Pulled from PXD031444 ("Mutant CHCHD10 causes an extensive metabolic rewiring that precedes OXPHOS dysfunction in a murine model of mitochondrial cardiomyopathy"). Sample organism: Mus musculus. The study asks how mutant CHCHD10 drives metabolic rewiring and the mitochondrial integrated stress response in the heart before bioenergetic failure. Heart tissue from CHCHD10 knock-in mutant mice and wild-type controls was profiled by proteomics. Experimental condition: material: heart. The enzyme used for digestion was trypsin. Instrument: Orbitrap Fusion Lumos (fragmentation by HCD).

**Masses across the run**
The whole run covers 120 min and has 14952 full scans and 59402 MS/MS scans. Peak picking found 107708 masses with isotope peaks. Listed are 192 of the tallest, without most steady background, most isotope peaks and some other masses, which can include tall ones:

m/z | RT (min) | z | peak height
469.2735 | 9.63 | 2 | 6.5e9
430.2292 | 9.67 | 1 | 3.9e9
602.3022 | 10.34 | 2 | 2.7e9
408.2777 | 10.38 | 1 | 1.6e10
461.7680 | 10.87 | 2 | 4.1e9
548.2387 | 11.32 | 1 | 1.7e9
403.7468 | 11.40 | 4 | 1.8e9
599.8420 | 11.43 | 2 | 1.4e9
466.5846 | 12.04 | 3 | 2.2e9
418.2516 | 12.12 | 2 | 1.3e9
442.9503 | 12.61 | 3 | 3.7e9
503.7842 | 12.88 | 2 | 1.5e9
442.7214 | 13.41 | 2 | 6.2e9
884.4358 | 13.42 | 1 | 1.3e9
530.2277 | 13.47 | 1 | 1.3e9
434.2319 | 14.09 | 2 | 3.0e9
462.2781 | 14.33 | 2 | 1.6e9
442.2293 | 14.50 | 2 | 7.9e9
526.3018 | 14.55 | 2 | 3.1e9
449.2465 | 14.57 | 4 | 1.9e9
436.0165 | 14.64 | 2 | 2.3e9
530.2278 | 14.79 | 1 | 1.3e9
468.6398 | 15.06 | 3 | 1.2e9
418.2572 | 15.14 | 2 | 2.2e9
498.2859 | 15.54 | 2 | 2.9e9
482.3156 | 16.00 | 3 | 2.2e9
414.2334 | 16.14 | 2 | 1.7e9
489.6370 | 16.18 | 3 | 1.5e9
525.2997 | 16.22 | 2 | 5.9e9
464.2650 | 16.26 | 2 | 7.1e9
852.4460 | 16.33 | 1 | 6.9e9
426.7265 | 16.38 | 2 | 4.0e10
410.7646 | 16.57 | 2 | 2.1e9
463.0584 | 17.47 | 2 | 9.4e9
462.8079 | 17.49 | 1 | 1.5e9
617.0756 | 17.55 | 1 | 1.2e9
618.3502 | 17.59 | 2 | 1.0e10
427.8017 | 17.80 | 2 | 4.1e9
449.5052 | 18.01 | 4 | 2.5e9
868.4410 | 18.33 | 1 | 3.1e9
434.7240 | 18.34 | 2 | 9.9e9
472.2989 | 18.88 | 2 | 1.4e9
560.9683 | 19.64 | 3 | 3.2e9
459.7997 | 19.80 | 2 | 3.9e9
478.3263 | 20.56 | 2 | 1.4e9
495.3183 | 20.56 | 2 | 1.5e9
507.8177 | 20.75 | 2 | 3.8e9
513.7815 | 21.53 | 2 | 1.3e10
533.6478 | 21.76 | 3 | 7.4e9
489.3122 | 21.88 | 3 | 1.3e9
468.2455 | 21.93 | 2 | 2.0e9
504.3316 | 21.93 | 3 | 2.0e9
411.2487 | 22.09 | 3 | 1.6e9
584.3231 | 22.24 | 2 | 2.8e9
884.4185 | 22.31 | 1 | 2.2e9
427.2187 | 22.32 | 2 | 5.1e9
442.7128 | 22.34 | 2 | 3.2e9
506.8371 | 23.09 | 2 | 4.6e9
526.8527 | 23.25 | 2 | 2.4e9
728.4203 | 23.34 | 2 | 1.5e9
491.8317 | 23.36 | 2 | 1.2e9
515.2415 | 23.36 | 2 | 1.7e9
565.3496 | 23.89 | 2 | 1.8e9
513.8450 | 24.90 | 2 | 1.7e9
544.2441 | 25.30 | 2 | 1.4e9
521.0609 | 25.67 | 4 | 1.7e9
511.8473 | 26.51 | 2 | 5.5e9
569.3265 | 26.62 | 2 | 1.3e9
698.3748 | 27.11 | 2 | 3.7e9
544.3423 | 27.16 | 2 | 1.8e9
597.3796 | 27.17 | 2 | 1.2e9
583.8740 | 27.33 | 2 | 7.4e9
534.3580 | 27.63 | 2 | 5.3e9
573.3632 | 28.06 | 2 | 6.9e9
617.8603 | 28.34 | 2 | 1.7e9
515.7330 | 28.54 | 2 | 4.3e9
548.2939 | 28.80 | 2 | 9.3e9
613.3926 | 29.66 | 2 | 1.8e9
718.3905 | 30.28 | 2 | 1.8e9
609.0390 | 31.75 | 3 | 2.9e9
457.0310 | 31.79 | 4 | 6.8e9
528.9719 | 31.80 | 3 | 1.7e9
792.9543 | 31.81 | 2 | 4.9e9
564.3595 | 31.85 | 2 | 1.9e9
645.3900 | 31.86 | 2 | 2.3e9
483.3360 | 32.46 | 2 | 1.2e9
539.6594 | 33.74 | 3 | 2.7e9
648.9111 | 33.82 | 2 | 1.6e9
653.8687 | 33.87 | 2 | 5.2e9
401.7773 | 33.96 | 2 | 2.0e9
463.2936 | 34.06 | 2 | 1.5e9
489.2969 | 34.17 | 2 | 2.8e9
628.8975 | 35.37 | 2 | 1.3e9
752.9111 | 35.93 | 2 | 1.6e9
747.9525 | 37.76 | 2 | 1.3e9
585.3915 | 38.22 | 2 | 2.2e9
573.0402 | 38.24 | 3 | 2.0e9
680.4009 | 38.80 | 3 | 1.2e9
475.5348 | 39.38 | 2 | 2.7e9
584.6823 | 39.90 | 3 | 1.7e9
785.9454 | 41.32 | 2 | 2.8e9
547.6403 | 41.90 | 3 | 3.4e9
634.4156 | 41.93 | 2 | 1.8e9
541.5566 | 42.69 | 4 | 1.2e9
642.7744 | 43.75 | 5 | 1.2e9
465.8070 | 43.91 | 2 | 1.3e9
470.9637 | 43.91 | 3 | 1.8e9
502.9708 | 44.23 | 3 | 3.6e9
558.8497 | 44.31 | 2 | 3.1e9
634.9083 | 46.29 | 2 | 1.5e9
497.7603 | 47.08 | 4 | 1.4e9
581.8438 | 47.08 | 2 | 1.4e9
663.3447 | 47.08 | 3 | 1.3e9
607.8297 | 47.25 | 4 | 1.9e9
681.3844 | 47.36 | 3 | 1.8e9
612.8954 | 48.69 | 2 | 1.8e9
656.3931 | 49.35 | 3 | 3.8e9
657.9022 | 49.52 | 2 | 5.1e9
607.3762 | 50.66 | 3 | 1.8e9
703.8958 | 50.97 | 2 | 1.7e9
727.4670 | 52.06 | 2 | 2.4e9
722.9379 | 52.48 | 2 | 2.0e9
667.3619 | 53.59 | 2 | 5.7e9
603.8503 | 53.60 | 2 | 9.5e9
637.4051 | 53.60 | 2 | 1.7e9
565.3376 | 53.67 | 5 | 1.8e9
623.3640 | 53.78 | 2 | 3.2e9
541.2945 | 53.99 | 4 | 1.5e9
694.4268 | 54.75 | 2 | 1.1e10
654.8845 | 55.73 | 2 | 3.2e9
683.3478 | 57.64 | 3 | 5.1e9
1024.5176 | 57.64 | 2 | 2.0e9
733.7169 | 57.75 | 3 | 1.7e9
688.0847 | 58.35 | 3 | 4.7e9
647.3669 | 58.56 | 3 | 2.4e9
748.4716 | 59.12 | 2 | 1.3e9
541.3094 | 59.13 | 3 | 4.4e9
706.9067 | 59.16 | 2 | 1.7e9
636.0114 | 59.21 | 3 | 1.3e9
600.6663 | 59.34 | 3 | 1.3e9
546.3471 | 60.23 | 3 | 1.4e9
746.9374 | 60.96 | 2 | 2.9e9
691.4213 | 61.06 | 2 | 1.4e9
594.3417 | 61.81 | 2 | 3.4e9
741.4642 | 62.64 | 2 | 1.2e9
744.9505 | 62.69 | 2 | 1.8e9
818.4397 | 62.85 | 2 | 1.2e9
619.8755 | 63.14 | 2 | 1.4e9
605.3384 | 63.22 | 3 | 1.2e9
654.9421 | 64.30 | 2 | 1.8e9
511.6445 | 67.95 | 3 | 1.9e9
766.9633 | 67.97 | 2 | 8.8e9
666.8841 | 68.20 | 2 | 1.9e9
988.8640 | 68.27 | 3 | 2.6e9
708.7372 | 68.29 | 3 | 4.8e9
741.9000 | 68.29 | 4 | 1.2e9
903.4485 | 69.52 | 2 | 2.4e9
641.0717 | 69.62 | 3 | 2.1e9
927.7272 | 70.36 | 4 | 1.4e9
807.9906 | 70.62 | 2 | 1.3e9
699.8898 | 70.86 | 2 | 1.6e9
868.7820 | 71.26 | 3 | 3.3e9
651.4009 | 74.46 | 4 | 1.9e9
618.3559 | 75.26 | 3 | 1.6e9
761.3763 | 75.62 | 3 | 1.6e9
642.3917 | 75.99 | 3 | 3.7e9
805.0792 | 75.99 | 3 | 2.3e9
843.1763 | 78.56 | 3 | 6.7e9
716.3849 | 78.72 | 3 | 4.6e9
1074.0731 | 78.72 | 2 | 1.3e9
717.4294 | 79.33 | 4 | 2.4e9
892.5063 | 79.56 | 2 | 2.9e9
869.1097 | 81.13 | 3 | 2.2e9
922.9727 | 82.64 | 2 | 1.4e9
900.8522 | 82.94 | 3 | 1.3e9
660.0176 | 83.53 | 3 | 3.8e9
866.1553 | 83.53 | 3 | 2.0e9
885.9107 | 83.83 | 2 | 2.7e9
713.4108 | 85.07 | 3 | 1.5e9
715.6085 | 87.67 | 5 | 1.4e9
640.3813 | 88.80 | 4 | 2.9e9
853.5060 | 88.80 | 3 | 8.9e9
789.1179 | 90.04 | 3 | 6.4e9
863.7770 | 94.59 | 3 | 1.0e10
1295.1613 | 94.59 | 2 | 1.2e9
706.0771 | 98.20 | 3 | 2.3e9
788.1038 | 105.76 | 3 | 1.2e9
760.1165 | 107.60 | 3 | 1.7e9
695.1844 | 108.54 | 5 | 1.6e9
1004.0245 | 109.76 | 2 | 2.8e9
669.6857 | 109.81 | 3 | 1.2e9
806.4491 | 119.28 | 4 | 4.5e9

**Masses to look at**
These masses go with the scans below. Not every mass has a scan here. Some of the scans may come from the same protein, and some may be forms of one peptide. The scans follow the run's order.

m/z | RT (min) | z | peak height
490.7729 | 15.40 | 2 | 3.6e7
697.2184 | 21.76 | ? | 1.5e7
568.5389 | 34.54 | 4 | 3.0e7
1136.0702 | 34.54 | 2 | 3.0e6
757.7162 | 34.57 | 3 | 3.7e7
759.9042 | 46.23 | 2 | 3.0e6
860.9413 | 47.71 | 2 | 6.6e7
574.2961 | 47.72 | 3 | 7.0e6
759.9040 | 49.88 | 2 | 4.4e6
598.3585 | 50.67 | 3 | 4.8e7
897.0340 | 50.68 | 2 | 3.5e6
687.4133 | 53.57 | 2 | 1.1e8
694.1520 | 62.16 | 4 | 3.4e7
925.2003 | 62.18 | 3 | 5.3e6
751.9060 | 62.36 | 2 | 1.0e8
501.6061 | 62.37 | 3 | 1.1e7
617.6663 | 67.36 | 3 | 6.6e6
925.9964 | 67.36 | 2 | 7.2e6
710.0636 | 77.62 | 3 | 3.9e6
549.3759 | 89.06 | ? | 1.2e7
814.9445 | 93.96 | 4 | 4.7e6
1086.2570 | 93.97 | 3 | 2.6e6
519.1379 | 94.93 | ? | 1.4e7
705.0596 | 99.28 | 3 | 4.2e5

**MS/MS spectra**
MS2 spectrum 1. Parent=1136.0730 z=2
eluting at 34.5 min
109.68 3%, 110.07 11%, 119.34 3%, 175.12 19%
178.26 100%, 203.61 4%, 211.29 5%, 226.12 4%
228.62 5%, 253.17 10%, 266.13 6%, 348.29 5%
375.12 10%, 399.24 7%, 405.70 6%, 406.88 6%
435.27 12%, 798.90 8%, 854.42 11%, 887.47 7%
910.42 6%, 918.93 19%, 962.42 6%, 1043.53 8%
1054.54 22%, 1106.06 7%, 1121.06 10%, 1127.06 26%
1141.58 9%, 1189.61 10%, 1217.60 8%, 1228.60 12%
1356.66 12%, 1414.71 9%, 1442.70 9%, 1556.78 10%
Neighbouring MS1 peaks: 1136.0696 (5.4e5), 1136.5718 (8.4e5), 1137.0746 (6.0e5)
Fragment assignments: 175.12 (y1), 435.27 (y3), 1054.54 (y8), 1141.58 (y9), 1228.60 (y10), 1356.66 (y11), 1556.78 (y13), 399.24 (b3), 1043.53 (b9), 1217.60 (b11), 1442.70 (b13), 854.42 (b15^2), 918.93 (b16^2), 253.17 (b2-NH3), 910.42 (b16-NH3^2), 1189.61 (a11), 1414.71 (a13), 1127.06 (p-H2O^2), 226.12 (int. PQ), 266.13 (int. QH), 110.07 (Imm-H)
Plausible peptides: {"IRENMASLQSSPQHQELFR": "99%"}

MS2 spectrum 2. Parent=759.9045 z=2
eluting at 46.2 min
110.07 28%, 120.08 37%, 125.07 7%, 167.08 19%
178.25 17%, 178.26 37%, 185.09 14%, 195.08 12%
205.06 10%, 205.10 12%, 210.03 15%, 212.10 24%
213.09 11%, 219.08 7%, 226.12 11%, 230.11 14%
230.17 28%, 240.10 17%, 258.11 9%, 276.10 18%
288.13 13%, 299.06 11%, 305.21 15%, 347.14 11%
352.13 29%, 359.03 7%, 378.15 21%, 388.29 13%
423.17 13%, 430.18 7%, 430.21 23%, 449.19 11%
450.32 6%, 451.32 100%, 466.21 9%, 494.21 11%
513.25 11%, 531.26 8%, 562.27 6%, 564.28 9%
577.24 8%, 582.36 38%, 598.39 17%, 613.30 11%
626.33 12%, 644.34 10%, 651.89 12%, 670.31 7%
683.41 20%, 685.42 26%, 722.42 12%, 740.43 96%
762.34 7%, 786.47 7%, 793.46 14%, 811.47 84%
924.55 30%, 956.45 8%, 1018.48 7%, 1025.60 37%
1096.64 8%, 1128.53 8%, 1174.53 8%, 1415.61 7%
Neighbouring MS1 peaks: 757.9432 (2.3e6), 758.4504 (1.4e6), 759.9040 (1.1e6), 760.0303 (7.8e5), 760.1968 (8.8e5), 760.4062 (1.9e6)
Fragment assignments: 451.32 (y1), 582.36 (y2), 683.41 (y3), 740.43 (y4), 811.47 (y5), 924.55 (y6), 1025.60 (y7), 1096.64 (y8), 205.10 (b2), 352.13 (b3), 423.17 (b4), 494.21 (b5), 722.42 (y4-H2O), 793.46 (y5-H2O), 288.13 (b3-CH4SO), 430.21 (b5-CH4SO), 531.26 (b6-CH4SO), 577.24 (b6-H2O), 644.34 (b7-CH4SO), 466.21 (a5), 205.06 (int. GM[Oxidation]), 212.10 (int. AGT-H2O), 219.08 (int. M[Oxidation]A), 230.11 (int. AGT), 276.10 (int. GM[Oxidation]A), 347.14 (int. GM[Oxidation]AA), 120.08 (Imm-F), 305.21 (whole tag)
Plausible peptides: {"FGM[Oxidation]AATLAGTMK[TMTpro]": "99%"}

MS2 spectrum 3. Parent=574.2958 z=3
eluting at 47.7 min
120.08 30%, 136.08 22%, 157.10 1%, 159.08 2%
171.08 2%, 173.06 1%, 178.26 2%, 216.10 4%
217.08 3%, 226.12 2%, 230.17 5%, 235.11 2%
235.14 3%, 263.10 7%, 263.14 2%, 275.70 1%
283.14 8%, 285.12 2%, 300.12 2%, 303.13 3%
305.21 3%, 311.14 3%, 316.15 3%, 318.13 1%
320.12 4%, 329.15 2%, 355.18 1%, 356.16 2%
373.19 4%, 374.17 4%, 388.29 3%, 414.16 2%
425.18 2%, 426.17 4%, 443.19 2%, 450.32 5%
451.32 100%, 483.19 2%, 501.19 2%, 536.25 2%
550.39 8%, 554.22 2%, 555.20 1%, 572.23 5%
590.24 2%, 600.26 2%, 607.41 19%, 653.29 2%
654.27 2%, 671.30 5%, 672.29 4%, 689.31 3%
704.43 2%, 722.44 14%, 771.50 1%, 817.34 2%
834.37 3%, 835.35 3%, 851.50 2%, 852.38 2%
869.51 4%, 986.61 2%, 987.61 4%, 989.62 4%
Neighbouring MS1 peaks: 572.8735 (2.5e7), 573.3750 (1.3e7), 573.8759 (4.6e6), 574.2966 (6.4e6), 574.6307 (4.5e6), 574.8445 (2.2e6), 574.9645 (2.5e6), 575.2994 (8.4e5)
Fragment assignments: 451.32 (y1), 550.39 (y2), 275.70 (y2^2), 607.41 (y3), 722.44 (y4), 869.51 (y5), 159.08 (b2), 374.17 (b4), 590.24 (b6), 689.31 (b7), 852.38 (b8), 704.43 (y4-H2O), 851.50 (y5-H2O), 356.16 (b4-H2O), 443.19 (b5-H2O), 572.23 (b6-H2O), 671.30 (b7-H2O), 672.29 (b7-NH3), 834.37 (b8-H2O), 835.35 (b8-NH3), 157.10 (int. GV), 173.06 (int. DG), 216.10 (int. NT), 217.08 (int. SE), 235.11 (int. FD-CO), 235.14 (int. VY-CO), 263.10 (int. FD), 263.14 (int. VY), 283.14 (int. YF-CO), 285.12 (int. SNT-H2O), 300.12 (int. TSE-H2O), 303.13 (int. SNT), 311.14 (int. YF), 316.15 (int. SEV), 318.13 (int. TSE), 320.12 (int. FDG), 426.17 (int. YFD), 483.19 (int. YFDG), 120.08 (Imm-F), 136.08 (Imm-Y), 305.21 (whole tag)
Plausible peptides: {"ASNTSEVYFDGVK[TMTpro]": "99%"}

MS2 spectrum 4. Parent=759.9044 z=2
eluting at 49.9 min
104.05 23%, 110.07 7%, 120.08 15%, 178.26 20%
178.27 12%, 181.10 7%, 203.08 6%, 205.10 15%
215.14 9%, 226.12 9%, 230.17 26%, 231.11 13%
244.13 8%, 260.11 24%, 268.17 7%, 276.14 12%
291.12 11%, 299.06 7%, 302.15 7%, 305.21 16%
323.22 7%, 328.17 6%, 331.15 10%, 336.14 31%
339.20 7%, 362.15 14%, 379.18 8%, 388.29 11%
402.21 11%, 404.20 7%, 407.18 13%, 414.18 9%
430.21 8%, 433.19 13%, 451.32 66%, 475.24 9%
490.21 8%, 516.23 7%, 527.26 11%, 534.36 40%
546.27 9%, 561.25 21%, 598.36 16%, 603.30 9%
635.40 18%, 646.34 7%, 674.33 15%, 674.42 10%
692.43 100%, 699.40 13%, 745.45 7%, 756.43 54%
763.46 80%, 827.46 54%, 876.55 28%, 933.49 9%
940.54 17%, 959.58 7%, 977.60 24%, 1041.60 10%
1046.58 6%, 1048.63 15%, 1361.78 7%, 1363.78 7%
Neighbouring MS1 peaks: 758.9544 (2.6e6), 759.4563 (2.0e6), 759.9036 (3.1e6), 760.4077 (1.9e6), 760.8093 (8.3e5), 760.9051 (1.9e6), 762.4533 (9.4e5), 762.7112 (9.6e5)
Fragment assignments: 451.32 (y1), 598.36 (y2), 699.40 (y3), 756.43 (y4), 827.46 (y5), 940.54 (y6), 1041.60 (y7), 205.10 (b2), 336.14 (b3), 407.18 (b4), 534.36 (y2-CH4SO), 635.40 (y3-CH4SO), 692.43 (y4-CH4SO), 763.46 (y5-CH4SO), 876.55 (y6-CH4SO), 977.60 (y7-CH4SO), 1048.63 (y8-CH4SO), 561.25 (b6-H2O), 674.33 (b7-H2O), 379.18 (a4), 226.12 (int. AAT-H2O), 244.13 (int. AAT), 260.11 (int. GMA), 331.15 (int. GMAA), 104.05 (Imm-M), 120.08 (Imm-F), 305.21 (whole tag)
Plausible peptides: {"FGMAATLAGTM[Oxidation]K[TMTpro]": "99%"}

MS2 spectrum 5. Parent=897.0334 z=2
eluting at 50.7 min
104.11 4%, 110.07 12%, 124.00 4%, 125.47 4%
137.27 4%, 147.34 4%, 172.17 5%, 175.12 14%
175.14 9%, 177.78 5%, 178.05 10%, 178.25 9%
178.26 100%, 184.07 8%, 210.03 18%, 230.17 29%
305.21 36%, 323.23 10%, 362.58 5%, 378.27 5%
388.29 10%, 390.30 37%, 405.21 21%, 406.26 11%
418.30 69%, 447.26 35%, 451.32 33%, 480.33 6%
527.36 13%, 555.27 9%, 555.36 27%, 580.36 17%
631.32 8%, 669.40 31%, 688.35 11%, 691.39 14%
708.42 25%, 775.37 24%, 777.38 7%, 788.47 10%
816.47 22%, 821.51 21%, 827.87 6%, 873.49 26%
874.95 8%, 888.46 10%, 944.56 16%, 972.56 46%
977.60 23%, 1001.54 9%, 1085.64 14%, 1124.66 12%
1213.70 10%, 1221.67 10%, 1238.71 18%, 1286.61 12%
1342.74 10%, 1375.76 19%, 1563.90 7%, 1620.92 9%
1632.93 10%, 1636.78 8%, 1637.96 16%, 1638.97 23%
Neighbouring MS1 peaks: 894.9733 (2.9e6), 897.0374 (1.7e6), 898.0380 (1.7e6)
Fragment assignments: 451.32 (y1), 580.36 (y2), 708.42 (y3), 821.51 (y4), 977.60 (y6), 1124.66 (y7), 1238.71 (y8), 1375.76 (y9), 418.30 (b1), 555.36 (b2), 669.40 (b3), 816.47 (b4), 873.49 (b5), 972.56 (b6), 1085.64 (b7), 1213.70 (b8), 1342.74 (b9), 691.39 (y3-NH3), 390.30 (a1), 527.36 (a2), 788.47 (a4), 944.56 (a6), 110.07 (Imm-H), 305.21 (whole tag)
Plausible peptides: {"[TMTpro]-IHNFGVIQEK[TMTpro]": "99%"}

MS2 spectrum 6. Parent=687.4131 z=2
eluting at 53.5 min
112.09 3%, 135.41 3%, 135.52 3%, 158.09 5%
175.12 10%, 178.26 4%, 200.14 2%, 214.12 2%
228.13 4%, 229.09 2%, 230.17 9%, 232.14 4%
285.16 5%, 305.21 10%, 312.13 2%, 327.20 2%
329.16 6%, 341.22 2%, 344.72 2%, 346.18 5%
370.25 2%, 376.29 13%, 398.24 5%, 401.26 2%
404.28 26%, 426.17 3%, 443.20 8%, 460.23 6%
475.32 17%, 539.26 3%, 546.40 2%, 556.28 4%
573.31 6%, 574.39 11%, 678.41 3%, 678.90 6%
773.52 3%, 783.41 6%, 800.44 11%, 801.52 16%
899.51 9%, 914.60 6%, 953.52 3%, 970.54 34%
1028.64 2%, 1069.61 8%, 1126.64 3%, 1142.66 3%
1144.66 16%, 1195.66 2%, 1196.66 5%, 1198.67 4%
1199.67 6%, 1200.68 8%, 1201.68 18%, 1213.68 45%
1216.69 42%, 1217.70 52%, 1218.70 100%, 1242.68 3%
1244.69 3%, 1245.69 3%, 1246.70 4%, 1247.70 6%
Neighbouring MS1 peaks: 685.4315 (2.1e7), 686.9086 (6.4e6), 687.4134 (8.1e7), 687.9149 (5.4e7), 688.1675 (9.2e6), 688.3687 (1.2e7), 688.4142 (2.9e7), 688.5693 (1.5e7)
Fragment assignments: 175.12 (y1), 232.14 (y2), 346.18 (y3), 460.23 (y4), 573.31 (y5), 800.44 (y7), 899.51 (y8), 970.54 (y9), 404.28 (b1), 475.32 (b2), 574.39 (b3), 801.52 (b5), 914.60 (b6), 1028.64 (b7), 158.09 (y1-NH3), 329.16 (y3-NH3), 443.20 (y4-NH3), 556.28 (y5-NH3), 783.41 (y7-NH3), 953.52 (y9-NH3), 376.29 (a1), 546.40 (a3), 773.52 (a5), 678.41 (p-H2O^2), 678.90 (p-NH3^2), 285.16 (int. AVN), 327.20 (int. VNI), 341.22 (int. NIL), 398.24 (int. AVNI), 112.09 (Imm-R-NH3), 305.21 (whole tag)
Plausible peptides: {"[TMTpro]-VAVNILNNGR": "99%"}

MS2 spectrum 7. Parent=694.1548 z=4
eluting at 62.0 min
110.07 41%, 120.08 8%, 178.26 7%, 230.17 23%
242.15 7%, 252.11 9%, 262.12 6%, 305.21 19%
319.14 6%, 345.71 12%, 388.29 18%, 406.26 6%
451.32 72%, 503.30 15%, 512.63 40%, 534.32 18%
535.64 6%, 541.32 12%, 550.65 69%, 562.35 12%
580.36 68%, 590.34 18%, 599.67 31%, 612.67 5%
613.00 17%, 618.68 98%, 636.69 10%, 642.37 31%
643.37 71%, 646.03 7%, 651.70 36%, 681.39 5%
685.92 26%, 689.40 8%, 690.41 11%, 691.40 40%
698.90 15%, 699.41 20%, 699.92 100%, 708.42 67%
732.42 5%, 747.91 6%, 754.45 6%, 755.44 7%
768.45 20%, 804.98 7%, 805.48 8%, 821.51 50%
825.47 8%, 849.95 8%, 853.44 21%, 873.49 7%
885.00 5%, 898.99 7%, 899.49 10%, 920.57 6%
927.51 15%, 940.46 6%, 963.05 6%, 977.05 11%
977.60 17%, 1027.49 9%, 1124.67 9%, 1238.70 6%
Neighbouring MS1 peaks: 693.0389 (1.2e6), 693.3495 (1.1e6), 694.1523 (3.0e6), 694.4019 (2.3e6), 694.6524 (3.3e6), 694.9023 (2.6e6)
Compared with scan 5, the neutral mass is about 980.54 Da heavier. Shared peaks include that scan's y1, y2, y3, y4, y6, y7 and y8.
Fragment assignments: 451.32 (y1), 580.36 (y2), 708.42 (y3), 821.51 (y4), 920.57 (y5), 977.60 (y6), 1124.67 (y7), 1238.70 (y8), 406.26 (b1), 534.32 (b2), 681.39 (b3), 853.44 (b5), 643.37 (b6^2), 699.92 (b7^2), 768.45 (b8^2), 512.63 (b8^3), 825.47 (b9^2), 550.65 (b9^3), 898.99 (b10^2), 599.67 (b10^3), 927.51 (b11^2), 618.68 (b11^3), 977.05 (b12^2), 651.70 (b12^3), 689.40 (b13^3), 562.35 (y2-H2O), 690.41 (y3-H2O), 691.40 (y3-NH3), 345.71 (y3-H2O^2), 242.15 (int. IQ), 252.11 (int. HN), 262.12 (int. NF), 319.14 (int. NFG), 110.07 (Imm-H), 120.08 (Imm-F), 305.21 (whole tag), 899.49 (b10^2 M+1)
Plausible peptides: {"[TMTpro]-TQFGDK[TMTpro]IHNFGVIQEK[TMTpro]": "99%"}

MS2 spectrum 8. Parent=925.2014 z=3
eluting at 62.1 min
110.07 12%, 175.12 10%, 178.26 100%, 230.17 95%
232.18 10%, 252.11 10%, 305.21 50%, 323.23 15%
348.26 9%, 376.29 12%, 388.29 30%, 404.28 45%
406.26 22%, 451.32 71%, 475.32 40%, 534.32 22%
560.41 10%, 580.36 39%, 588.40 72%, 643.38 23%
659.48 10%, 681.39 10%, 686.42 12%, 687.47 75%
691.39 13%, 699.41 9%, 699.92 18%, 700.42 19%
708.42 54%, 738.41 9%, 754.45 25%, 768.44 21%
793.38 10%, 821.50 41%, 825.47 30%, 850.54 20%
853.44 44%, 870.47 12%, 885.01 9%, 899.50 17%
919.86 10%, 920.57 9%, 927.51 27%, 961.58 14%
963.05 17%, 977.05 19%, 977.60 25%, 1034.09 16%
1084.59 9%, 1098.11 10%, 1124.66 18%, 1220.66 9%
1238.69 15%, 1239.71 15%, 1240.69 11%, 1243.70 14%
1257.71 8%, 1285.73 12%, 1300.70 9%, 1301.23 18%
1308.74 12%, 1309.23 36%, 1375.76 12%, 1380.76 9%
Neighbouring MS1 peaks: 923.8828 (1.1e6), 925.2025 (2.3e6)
Same neutral mass as scan 7, in a different charge state and at about the same time. Recurring here: scan 7's y1, y2, y3, y4, y5, y6, y7 and y8.
Fragment assignments: 451.32 (y1), 580.36 (y2), 708.42 (y3), 821.50 (y4), 920.57 (y5), 977.60 (y6), 1124.66 (y7), 1238.69 (y8), 1375.76 (y9), 406.26 (b1), 534.32 (b2), 681.39 (b3), 738.41 (b4), 853.44 (b5), 1285.73 (b6), 643.38 (b6^2), 699.92 (b7^2), 768.44 (b8^2), 825.47 (b9^2), 927.51 (b11^2), 977.05 (b12^2), 691.39 (y3-NH3), 110.07 (Imm-H), 305.21 (whole tag), 700.42 (b7^2 M+1), 1239.71 (y8 M+1)
Plausible peptides: {"[TMTpro]-TQFGDK[TMTpro]IHNFGVIQEK[TMTpro]": "99%"}

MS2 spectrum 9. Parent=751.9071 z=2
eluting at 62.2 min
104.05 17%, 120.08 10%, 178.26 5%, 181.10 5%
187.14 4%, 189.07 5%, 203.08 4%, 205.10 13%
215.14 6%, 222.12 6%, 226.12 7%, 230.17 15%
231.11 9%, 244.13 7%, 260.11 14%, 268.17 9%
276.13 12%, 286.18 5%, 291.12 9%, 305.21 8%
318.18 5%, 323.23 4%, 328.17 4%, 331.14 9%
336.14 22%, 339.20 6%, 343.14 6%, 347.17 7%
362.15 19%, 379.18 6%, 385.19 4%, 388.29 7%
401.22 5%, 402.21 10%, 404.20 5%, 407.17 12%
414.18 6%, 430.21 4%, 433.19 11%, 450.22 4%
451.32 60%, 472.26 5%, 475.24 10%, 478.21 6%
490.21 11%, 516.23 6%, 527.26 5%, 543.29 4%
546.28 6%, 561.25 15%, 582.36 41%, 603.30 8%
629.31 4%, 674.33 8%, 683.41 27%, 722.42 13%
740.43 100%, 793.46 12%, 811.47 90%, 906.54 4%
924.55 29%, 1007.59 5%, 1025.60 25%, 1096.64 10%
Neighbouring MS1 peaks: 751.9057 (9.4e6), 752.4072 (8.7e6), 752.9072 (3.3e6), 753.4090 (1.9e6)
Relative to scan 4, this peptide measures about 15.99 Da lighter. Shared peaks include that scan's b2, b3, b4 and y1. Moved by the same mass: scan 4's y2 to 582.36, y3 to 683.41, y4 to 740.43, y5 to 811.47, y6 to 924.55.
Fragment assignments: 451.32 (y1), 582.36 (y2), 683.41 (y3), 740.43 (y4), 811.47 (y5), 924.55 (y6), 1025.60 (y7), 1096.64 (y8), 205.10 (b2), 336.14 (b3), 407.17 (b4), 478.21 (b5), 722.42 (y4-H2O), 793.46 (y5-H2O), 906.54 (y6-H2O), 1007.59 (y7-H2O), 561.25 (b6-H2O), 674.33 (b7-H2O), 379.18 (a4), 450.22 (a5), 187.14 (int. TL-CO), 189.07 (int. GM), 203.08 (int. MA), 215.14 (int. TL), 226.12 (int. AAT-H2O), 244.13 (int. AAT), 260.11 (int. GMA), 268.17 (int. ATL-H2O), 286.18 (int. ATL), 331.14 (int. GMAA), 104.05 (Imm-M), 120.08 (Imm-F), 305.21 (whole tag)
Plausible peptides: {"FGMAATLAGTMK[TMTpro]": "99%"}

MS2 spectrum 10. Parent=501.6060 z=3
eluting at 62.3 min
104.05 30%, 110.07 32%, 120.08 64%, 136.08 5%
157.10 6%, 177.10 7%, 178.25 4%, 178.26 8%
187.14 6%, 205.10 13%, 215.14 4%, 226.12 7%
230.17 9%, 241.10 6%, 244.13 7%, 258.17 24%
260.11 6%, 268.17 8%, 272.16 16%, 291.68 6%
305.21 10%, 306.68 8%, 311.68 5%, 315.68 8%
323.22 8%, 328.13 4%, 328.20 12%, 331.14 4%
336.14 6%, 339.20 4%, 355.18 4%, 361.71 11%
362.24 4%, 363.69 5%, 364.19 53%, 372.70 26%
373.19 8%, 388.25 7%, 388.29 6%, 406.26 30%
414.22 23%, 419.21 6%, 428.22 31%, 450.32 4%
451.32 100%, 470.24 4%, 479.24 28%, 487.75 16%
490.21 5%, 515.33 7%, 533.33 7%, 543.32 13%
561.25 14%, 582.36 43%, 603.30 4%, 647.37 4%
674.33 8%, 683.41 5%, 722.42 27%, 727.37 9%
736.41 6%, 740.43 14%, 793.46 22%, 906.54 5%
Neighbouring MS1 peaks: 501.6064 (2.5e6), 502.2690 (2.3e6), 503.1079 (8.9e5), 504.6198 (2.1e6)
Same neutral mass as scan 9, at another charge and at about the same time. Shared peaks include that scan's b2, b3, y1, y2, y3 and y4.
Fragment assignments: 451.32 (y1), 582.36 (y2), 291.68 (y2^2), 683.41 (y3), 740.43 (y4), 205.10 (b2), 336.14 (b3), 722.42 (y4-H2O), 361.71 (y4-H2O^2), 793.46 (y5-H2O), 906.54 (y6-H2O), 561.25 (b6-H2O), 674.33 (b7-H2O), 177.10 (a2), 187.14 (int. TL-CO), 215.14 (int. TL), 226.12 (int. AAT-H2O), 244.13 (int. AAT), 260.11 (int. GMA), 331.14 (int. GMAA), 104.05 (Imm-M), 120.08 (Imm-F), 305.21 (whole tag)
Plausible peptides: {"FGMAATLAGTMK[TMTpro]": "99%"}

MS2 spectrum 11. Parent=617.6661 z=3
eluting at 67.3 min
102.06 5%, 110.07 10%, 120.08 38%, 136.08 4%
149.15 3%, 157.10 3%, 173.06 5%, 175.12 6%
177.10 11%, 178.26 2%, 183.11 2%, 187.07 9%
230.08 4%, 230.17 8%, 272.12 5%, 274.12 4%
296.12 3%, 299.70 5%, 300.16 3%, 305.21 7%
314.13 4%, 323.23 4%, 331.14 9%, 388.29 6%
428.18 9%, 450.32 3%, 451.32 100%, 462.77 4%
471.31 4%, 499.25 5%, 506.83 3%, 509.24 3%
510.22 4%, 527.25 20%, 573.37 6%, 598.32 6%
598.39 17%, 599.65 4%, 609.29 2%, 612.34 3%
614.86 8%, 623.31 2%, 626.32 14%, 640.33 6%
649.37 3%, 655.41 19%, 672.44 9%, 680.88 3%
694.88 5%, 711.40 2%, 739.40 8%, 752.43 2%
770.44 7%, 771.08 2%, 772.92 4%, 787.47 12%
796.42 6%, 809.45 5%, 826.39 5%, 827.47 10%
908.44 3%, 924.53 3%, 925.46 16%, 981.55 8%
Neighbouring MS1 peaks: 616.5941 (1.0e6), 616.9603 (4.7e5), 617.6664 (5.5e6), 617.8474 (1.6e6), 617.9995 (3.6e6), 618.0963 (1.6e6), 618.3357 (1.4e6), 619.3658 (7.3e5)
Fragment assignments: 451.32 (y1), 598.39 (y2), 299.70 (y2^2), 655.41 (y3), 770.44 (y4), 827.47 (y5), 527.25 (b5), 626.32 (b6), 739.40 (b7), 796.42 (b8), 925.46 (b9), 752.43 (y4-H2O), 809.45 (y5-H2O), 509.24 (b5-H2O), 510.22 (b5-NH3), 609.29 (b6-NH3), 908.44 (b9-NH3), 499.25 (a5), 598.32 (a6), 711.40 (a7), 157.10 (int. VG), 173.06 (int. GD), 187.07 (int. GE), 230.08 (int. GDG), 272.12 (int. VGD), 296.12 (int. PSE-H2O), 300.16 (int. LGE), 314.13 (int. PSE), 428.18 (int. PSEN), 640.33 (int. PSENVL), 102.06 (Imm-E), 120.08 (Imm-F), 305.21 (whole tag)
Plausible peptides: {"VPSENVLGEVGDGFK[TMTpro]": "99%"}

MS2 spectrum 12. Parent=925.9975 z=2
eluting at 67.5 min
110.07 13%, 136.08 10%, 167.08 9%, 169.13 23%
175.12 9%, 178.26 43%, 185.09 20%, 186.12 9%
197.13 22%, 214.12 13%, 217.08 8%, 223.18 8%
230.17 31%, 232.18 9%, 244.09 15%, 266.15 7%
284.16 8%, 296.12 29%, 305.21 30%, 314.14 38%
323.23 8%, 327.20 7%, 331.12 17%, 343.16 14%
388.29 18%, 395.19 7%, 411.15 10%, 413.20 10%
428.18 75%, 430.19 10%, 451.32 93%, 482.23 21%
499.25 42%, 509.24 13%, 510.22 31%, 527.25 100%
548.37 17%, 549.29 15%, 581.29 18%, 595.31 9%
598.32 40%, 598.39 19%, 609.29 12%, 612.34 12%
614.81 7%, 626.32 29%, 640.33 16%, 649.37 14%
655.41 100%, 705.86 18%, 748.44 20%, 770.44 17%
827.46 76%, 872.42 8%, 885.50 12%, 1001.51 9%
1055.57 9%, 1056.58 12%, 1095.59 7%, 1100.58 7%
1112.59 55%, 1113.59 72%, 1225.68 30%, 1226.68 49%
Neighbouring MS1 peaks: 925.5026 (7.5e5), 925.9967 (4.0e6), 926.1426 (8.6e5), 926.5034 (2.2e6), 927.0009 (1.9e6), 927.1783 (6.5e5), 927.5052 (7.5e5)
The same neutral mass as scan 11, in a different charge state and at about the same time. Shared peaks include scan 11's b5, b6, y1, y2, y3, y4 and y5.
Fragment assignments: 451.32 (y1), 598.39 (y2), 655.41 (y3), 770.44 (y4), 827.46 (y5), 1055.57 (y7), 1112.59 (y8), 1225.68 (y9), 197.13 (b2), 284.16 (b3), 413.20 (b4), 527.25 (b5), 626.32 (b6), 266.15 (b3-H2O), 395.19 (b4-H2O), 509.24 (b5-H2O), 510.22 (b5-NH3), 609.29 (b6-NH3), 169.13 (a2), 499.25 (a5), 598.32 (a6), 167.08 (int. PS-H2O), 185.09 (int. PS), 186.12 (int. NV-CO), 214.12 (int. NV), 217.08 (int. SE), 244.09 (int. EN), 296.12 (int. PSE-H2O), 314.14 (int. PSE), 327.20 (int. NVL), 331.12 (int. SEN), 343.16 (int. ENV), 428.18 (int. PSEN), 430.19 (int. SENV), 640.33 (int. PSENVL), 305.21 (whole tag), 1056.58 (y7 M+1), 1113.59 (y8 M+1)
Plausible peptides: {"VPSENVLGEVGDGFK[TMTpro]": "99%"}

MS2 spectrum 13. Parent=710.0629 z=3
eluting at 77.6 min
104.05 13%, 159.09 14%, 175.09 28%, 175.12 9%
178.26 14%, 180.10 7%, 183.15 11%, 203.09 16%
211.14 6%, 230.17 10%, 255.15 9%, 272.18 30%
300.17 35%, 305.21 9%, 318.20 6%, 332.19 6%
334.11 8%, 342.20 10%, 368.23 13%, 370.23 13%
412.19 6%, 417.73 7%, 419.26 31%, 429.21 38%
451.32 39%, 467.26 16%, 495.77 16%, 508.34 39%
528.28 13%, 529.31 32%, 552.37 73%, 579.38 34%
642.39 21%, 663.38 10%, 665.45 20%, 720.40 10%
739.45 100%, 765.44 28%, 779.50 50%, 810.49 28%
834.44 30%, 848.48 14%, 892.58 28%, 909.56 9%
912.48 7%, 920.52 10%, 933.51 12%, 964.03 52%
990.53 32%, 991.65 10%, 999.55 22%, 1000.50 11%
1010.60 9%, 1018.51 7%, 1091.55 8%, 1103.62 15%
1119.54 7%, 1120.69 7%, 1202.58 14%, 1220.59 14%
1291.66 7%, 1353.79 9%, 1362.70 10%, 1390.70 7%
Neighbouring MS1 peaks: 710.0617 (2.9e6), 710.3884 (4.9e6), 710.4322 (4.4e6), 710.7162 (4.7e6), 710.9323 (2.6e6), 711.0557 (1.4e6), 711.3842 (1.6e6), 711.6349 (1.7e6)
Fragment assignments: 451.32 (y1), 508.34 (y2), 579.38 (y3), 765.44 (y5), 912.48 (y6), 419.26 (b1), 663.38 (b3), 720.40 (b4), 834.44 (b5), 933.51 (b6), 990.53 (b7), 1103.62 (b8), 848.48 (y6-CH4SO), 334.11 (int. M[Oxidation]GE), 104.05 (Imm-M), 305.21 (whole tag)
Plausible peptides: {"[TMTpro]-NPFGNVGLLM[Oxidation]GEAGK[TMTpro]": "99%"}

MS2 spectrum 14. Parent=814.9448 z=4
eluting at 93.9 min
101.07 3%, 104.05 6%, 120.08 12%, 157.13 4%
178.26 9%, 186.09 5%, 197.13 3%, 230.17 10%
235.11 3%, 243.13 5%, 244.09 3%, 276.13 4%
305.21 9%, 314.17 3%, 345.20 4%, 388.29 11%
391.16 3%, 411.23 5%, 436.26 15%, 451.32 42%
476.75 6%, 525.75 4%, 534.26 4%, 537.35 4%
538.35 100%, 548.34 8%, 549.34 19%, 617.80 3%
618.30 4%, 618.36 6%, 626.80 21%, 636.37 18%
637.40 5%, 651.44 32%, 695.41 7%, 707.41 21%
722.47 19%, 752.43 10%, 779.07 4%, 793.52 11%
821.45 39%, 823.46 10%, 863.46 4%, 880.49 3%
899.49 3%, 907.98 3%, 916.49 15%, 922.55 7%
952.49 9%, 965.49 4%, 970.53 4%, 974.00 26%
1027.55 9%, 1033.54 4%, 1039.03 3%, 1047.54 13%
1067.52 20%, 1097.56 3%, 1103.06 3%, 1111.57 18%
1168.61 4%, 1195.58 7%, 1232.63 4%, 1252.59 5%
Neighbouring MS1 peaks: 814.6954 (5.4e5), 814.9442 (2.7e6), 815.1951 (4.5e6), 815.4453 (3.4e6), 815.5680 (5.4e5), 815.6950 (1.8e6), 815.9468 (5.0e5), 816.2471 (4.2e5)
Fragment assignments: 451.32 (y1), 538.35 (y2), 651.44 (y3), 722.47 (y4), 793.52 (y5), 922.55 (y6), 436.26 (b1), 549.34 (b2), 636.37 (b3), 707.41 (b4), 821.45 (b5), 952.49 (b6), 1067.52 (b7), 1195.58 (b8), 1252.59 (b9), 916.49 (b11^2), 974.00 (b12^2), 1047.54 (b13^2), 1111.57 (b14^2), 1232.63 (b16^2), 618.36 (b3-H2O), 907.98 (b11-NH3^2), 965.49 (b12-NH3^2), 1039.03 (b13-NH3^2), 1103.06 (b14-NH3^2), 186.09 (int. AN), 243.13 (int. IE), 244.09 (int. DQ), 276.13 (int. FQ), 314.17 (int. IEA), 391.16 (int. DFQ), 548.34 (int. K[TMTpro]D), 637.40 (int. GFK[TMTpro]), 695.41 (int. FK[TMTpro]D), 752.43 (int. GFK[TMTpro]D), 823.46 (int. K[TMTpro]DFQ), 101.07 (Imm-Q), 104.05 (Imm-M), 120.08 (Imm-F), 305.21 (whole tag)
Plausible peptides: {"[TMTpro]-MLSANMDQGFK[TMTpro]DFQIEAAISK[TMTpro]": "99%"}

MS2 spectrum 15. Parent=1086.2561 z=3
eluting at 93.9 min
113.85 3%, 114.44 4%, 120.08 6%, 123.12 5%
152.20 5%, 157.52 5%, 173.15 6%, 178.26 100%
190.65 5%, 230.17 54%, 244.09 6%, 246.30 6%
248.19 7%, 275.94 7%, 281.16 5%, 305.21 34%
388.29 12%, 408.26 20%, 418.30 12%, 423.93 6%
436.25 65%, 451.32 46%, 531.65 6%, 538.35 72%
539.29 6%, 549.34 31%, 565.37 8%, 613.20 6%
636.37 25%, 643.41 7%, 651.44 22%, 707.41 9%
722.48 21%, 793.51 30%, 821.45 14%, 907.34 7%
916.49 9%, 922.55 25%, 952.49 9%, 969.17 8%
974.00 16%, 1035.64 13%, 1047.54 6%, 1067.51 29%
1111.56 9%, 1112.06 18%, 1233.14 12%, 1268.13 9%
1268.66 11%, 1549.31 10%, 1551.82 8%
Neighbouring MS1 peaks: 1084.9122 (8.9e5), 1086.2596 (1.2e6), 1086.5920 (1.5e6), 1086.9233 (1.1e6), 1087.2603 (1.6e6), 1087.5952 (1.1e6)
The same neutral mass as scan 14, at another charge and at about the same time. Recurring here: scan 14's b13^2, b14^2, y1, y2, y3, y4, y5 and y6.
Fragment assignments: 451.32 (y1), 538.35 (y2), 651.44 (y3), 722.48 (y4), 793.51 (y5), 922.55 (y6), 1035.64 (y7), 436.25 (b1), 549.34 (b2), 636.37 (b3), 707.41 (b4), 821.45 (b5), 952.49 (b6), 1067.51 (b7), 916.49 (b11^2), 974.00 (b12^2), 1047.54 (b13^2), 1111.56 (b14^2), 408.26 (a1), 244.09 (int. DQ), 120.08 (Imm-F), 305.21 (whole tag), 1112.06 (b14^2 M+1)
Plausible peptides: {"[TMTpro]-MLSANMDQGFK[TMTpro]DFQIEAAISK[TMTpro]": "99%"}

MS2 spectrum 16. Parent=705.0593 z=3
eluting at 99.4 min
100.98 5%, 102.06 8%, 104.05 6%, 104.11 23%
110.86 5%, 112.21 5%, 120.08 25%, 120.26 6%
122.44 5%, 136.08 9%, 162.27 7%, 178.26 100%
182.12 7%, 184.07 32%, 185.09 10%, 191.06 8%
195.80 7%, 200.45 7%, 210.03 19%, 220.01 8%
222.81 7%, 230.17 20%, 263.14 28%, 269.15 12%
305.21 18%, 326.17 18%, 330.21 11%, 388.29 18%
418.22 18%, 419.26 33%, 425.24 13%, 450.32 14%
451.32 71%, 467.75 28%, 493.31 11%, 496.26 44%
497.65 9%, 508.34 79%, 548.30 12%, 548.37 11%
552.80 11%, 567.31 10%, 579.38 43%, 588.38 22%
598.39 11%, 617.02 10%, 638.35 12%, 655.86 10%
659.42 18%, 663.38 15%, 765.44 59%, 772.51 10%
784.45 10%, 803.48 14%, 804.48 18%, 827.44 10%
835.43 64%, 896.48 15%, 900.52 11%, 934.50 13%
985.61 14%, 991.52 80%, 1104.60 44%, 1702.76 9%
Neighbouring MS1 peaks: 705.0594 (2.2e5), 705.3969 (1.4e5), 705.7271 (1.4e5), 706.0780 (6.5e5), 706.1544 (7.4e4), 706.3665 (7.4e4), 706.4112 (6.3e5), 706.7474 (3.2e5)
Relative to scan 13, the neutral mass is about 15.01 Da lighter. Shared peaks include scan 13's b1, b3, y1, y2, y3 and y5.
Fragment assignments: 451.32 (y1), 508.34 (y2), 579.38 (y3), 765.44 (y5), 896.48 (y6), 419.26 (b1), 663.38 (b3), 835.43 (b5), 934.50 (b6), 991.52 (b7), 1104.60 (b8), 102.06 (Imm-E), 104.05 (Imm-M), 120.08 (Imm-F), 305.21 (whole tag)
Plausible peptides: {"[TMTpro]-NPFGN[Deamidated]VGLLMGEAGK[TMTpro]": "98%"}

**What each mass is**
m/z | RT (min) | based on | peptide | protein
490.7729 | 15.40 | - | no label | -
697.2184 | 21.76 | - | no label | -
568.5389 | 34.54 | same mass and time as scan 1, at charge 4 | IRENMASLQSSPQHQELFR | Acadvl
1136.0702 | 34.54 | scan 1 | IRENMASLQSSPQHQELFR | Acadvl
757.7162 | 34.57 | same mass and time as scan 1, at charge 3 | IRENMASLQSSPQHQELFR | Acadvl
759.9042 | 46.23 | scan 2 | FGM[Oxidation]AATLAGTMK[TMTpro] | Acadvl
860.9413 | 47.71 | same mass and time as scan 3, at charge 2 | ASNTSEVYFDGVK[TMTpro] | Acadvl
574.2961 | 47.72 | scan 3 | ASNTSEVYFDGVK[TMTpro] | Acadvl
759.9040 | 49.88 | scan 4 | FGMAATLAGTM[Oxidation]K[TMTpro] | Acadvl
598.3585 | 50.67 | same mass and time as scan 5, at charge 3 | [TMTpro]-IHNFGVIQEK[TMTpro] | Acadvl
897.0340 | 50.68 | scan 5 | [TMTpro]-IHNFGVIQEK[TMTpro] | Acadvl
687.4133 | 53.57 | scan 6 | [TMTpro]-VAVNILNNGR | Acadvl
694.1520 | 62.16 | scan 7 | [TMTpro]-TQFGDK[TMTpro]IHNFGVIQEK[TMTpro] | Acadvl
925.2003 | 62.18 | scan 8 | [TMTpro]-TQFGDK[TMTpro]IHNFGVIQEK[TMTpro] | Acadvl
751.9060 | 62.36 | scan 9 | FGMAATLAGTMK[TMTpro] | Acadvl
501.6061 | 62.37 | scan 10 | FGMAATLAGTMK[TMTpro] | Acadvl
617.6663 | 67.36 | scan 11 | VPSENVLGEVGDGFK[TMTpro] | Acadvl
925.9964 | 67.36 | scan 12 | VPSENVLGEVGDGFK[TMTpro] | Acadvl
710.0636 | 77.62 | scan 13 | [TMTpro]-NPFGNVGLLM[Oxidation]GEAGK[TMTpro] | Acadvl
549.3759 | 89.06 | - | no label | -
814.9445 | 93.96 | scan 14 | [TMTpro]-MLSANMDQGFK[TMTpro]DFQIEAAISK[TMTpro] | Acadvl
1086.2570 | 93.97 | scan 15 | [TMTpro]-MLSANMDQGFK[TMTpro]DFQIEAAISK[TMTpro] | Acadvl
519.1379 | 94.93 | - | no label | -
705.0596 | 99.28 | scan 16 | [TMTpro]-NPFGN[Deamidated]VGLLMGEAGK[TMTpro] | Acadvl

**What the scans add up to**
- Scans 1, 2, 3, 4, 5, 6, 7, 8, 9, 10, 11, 12, 13, 14, 15 and 16: 9 peptides of Very long-chain specific acyl-CoA dehydrogenase, mitochondrial (Acadvl, P50544). These scans cover residues 305-354, 368-383, 400-420, 494-508 and 615-633 of its 656 residues.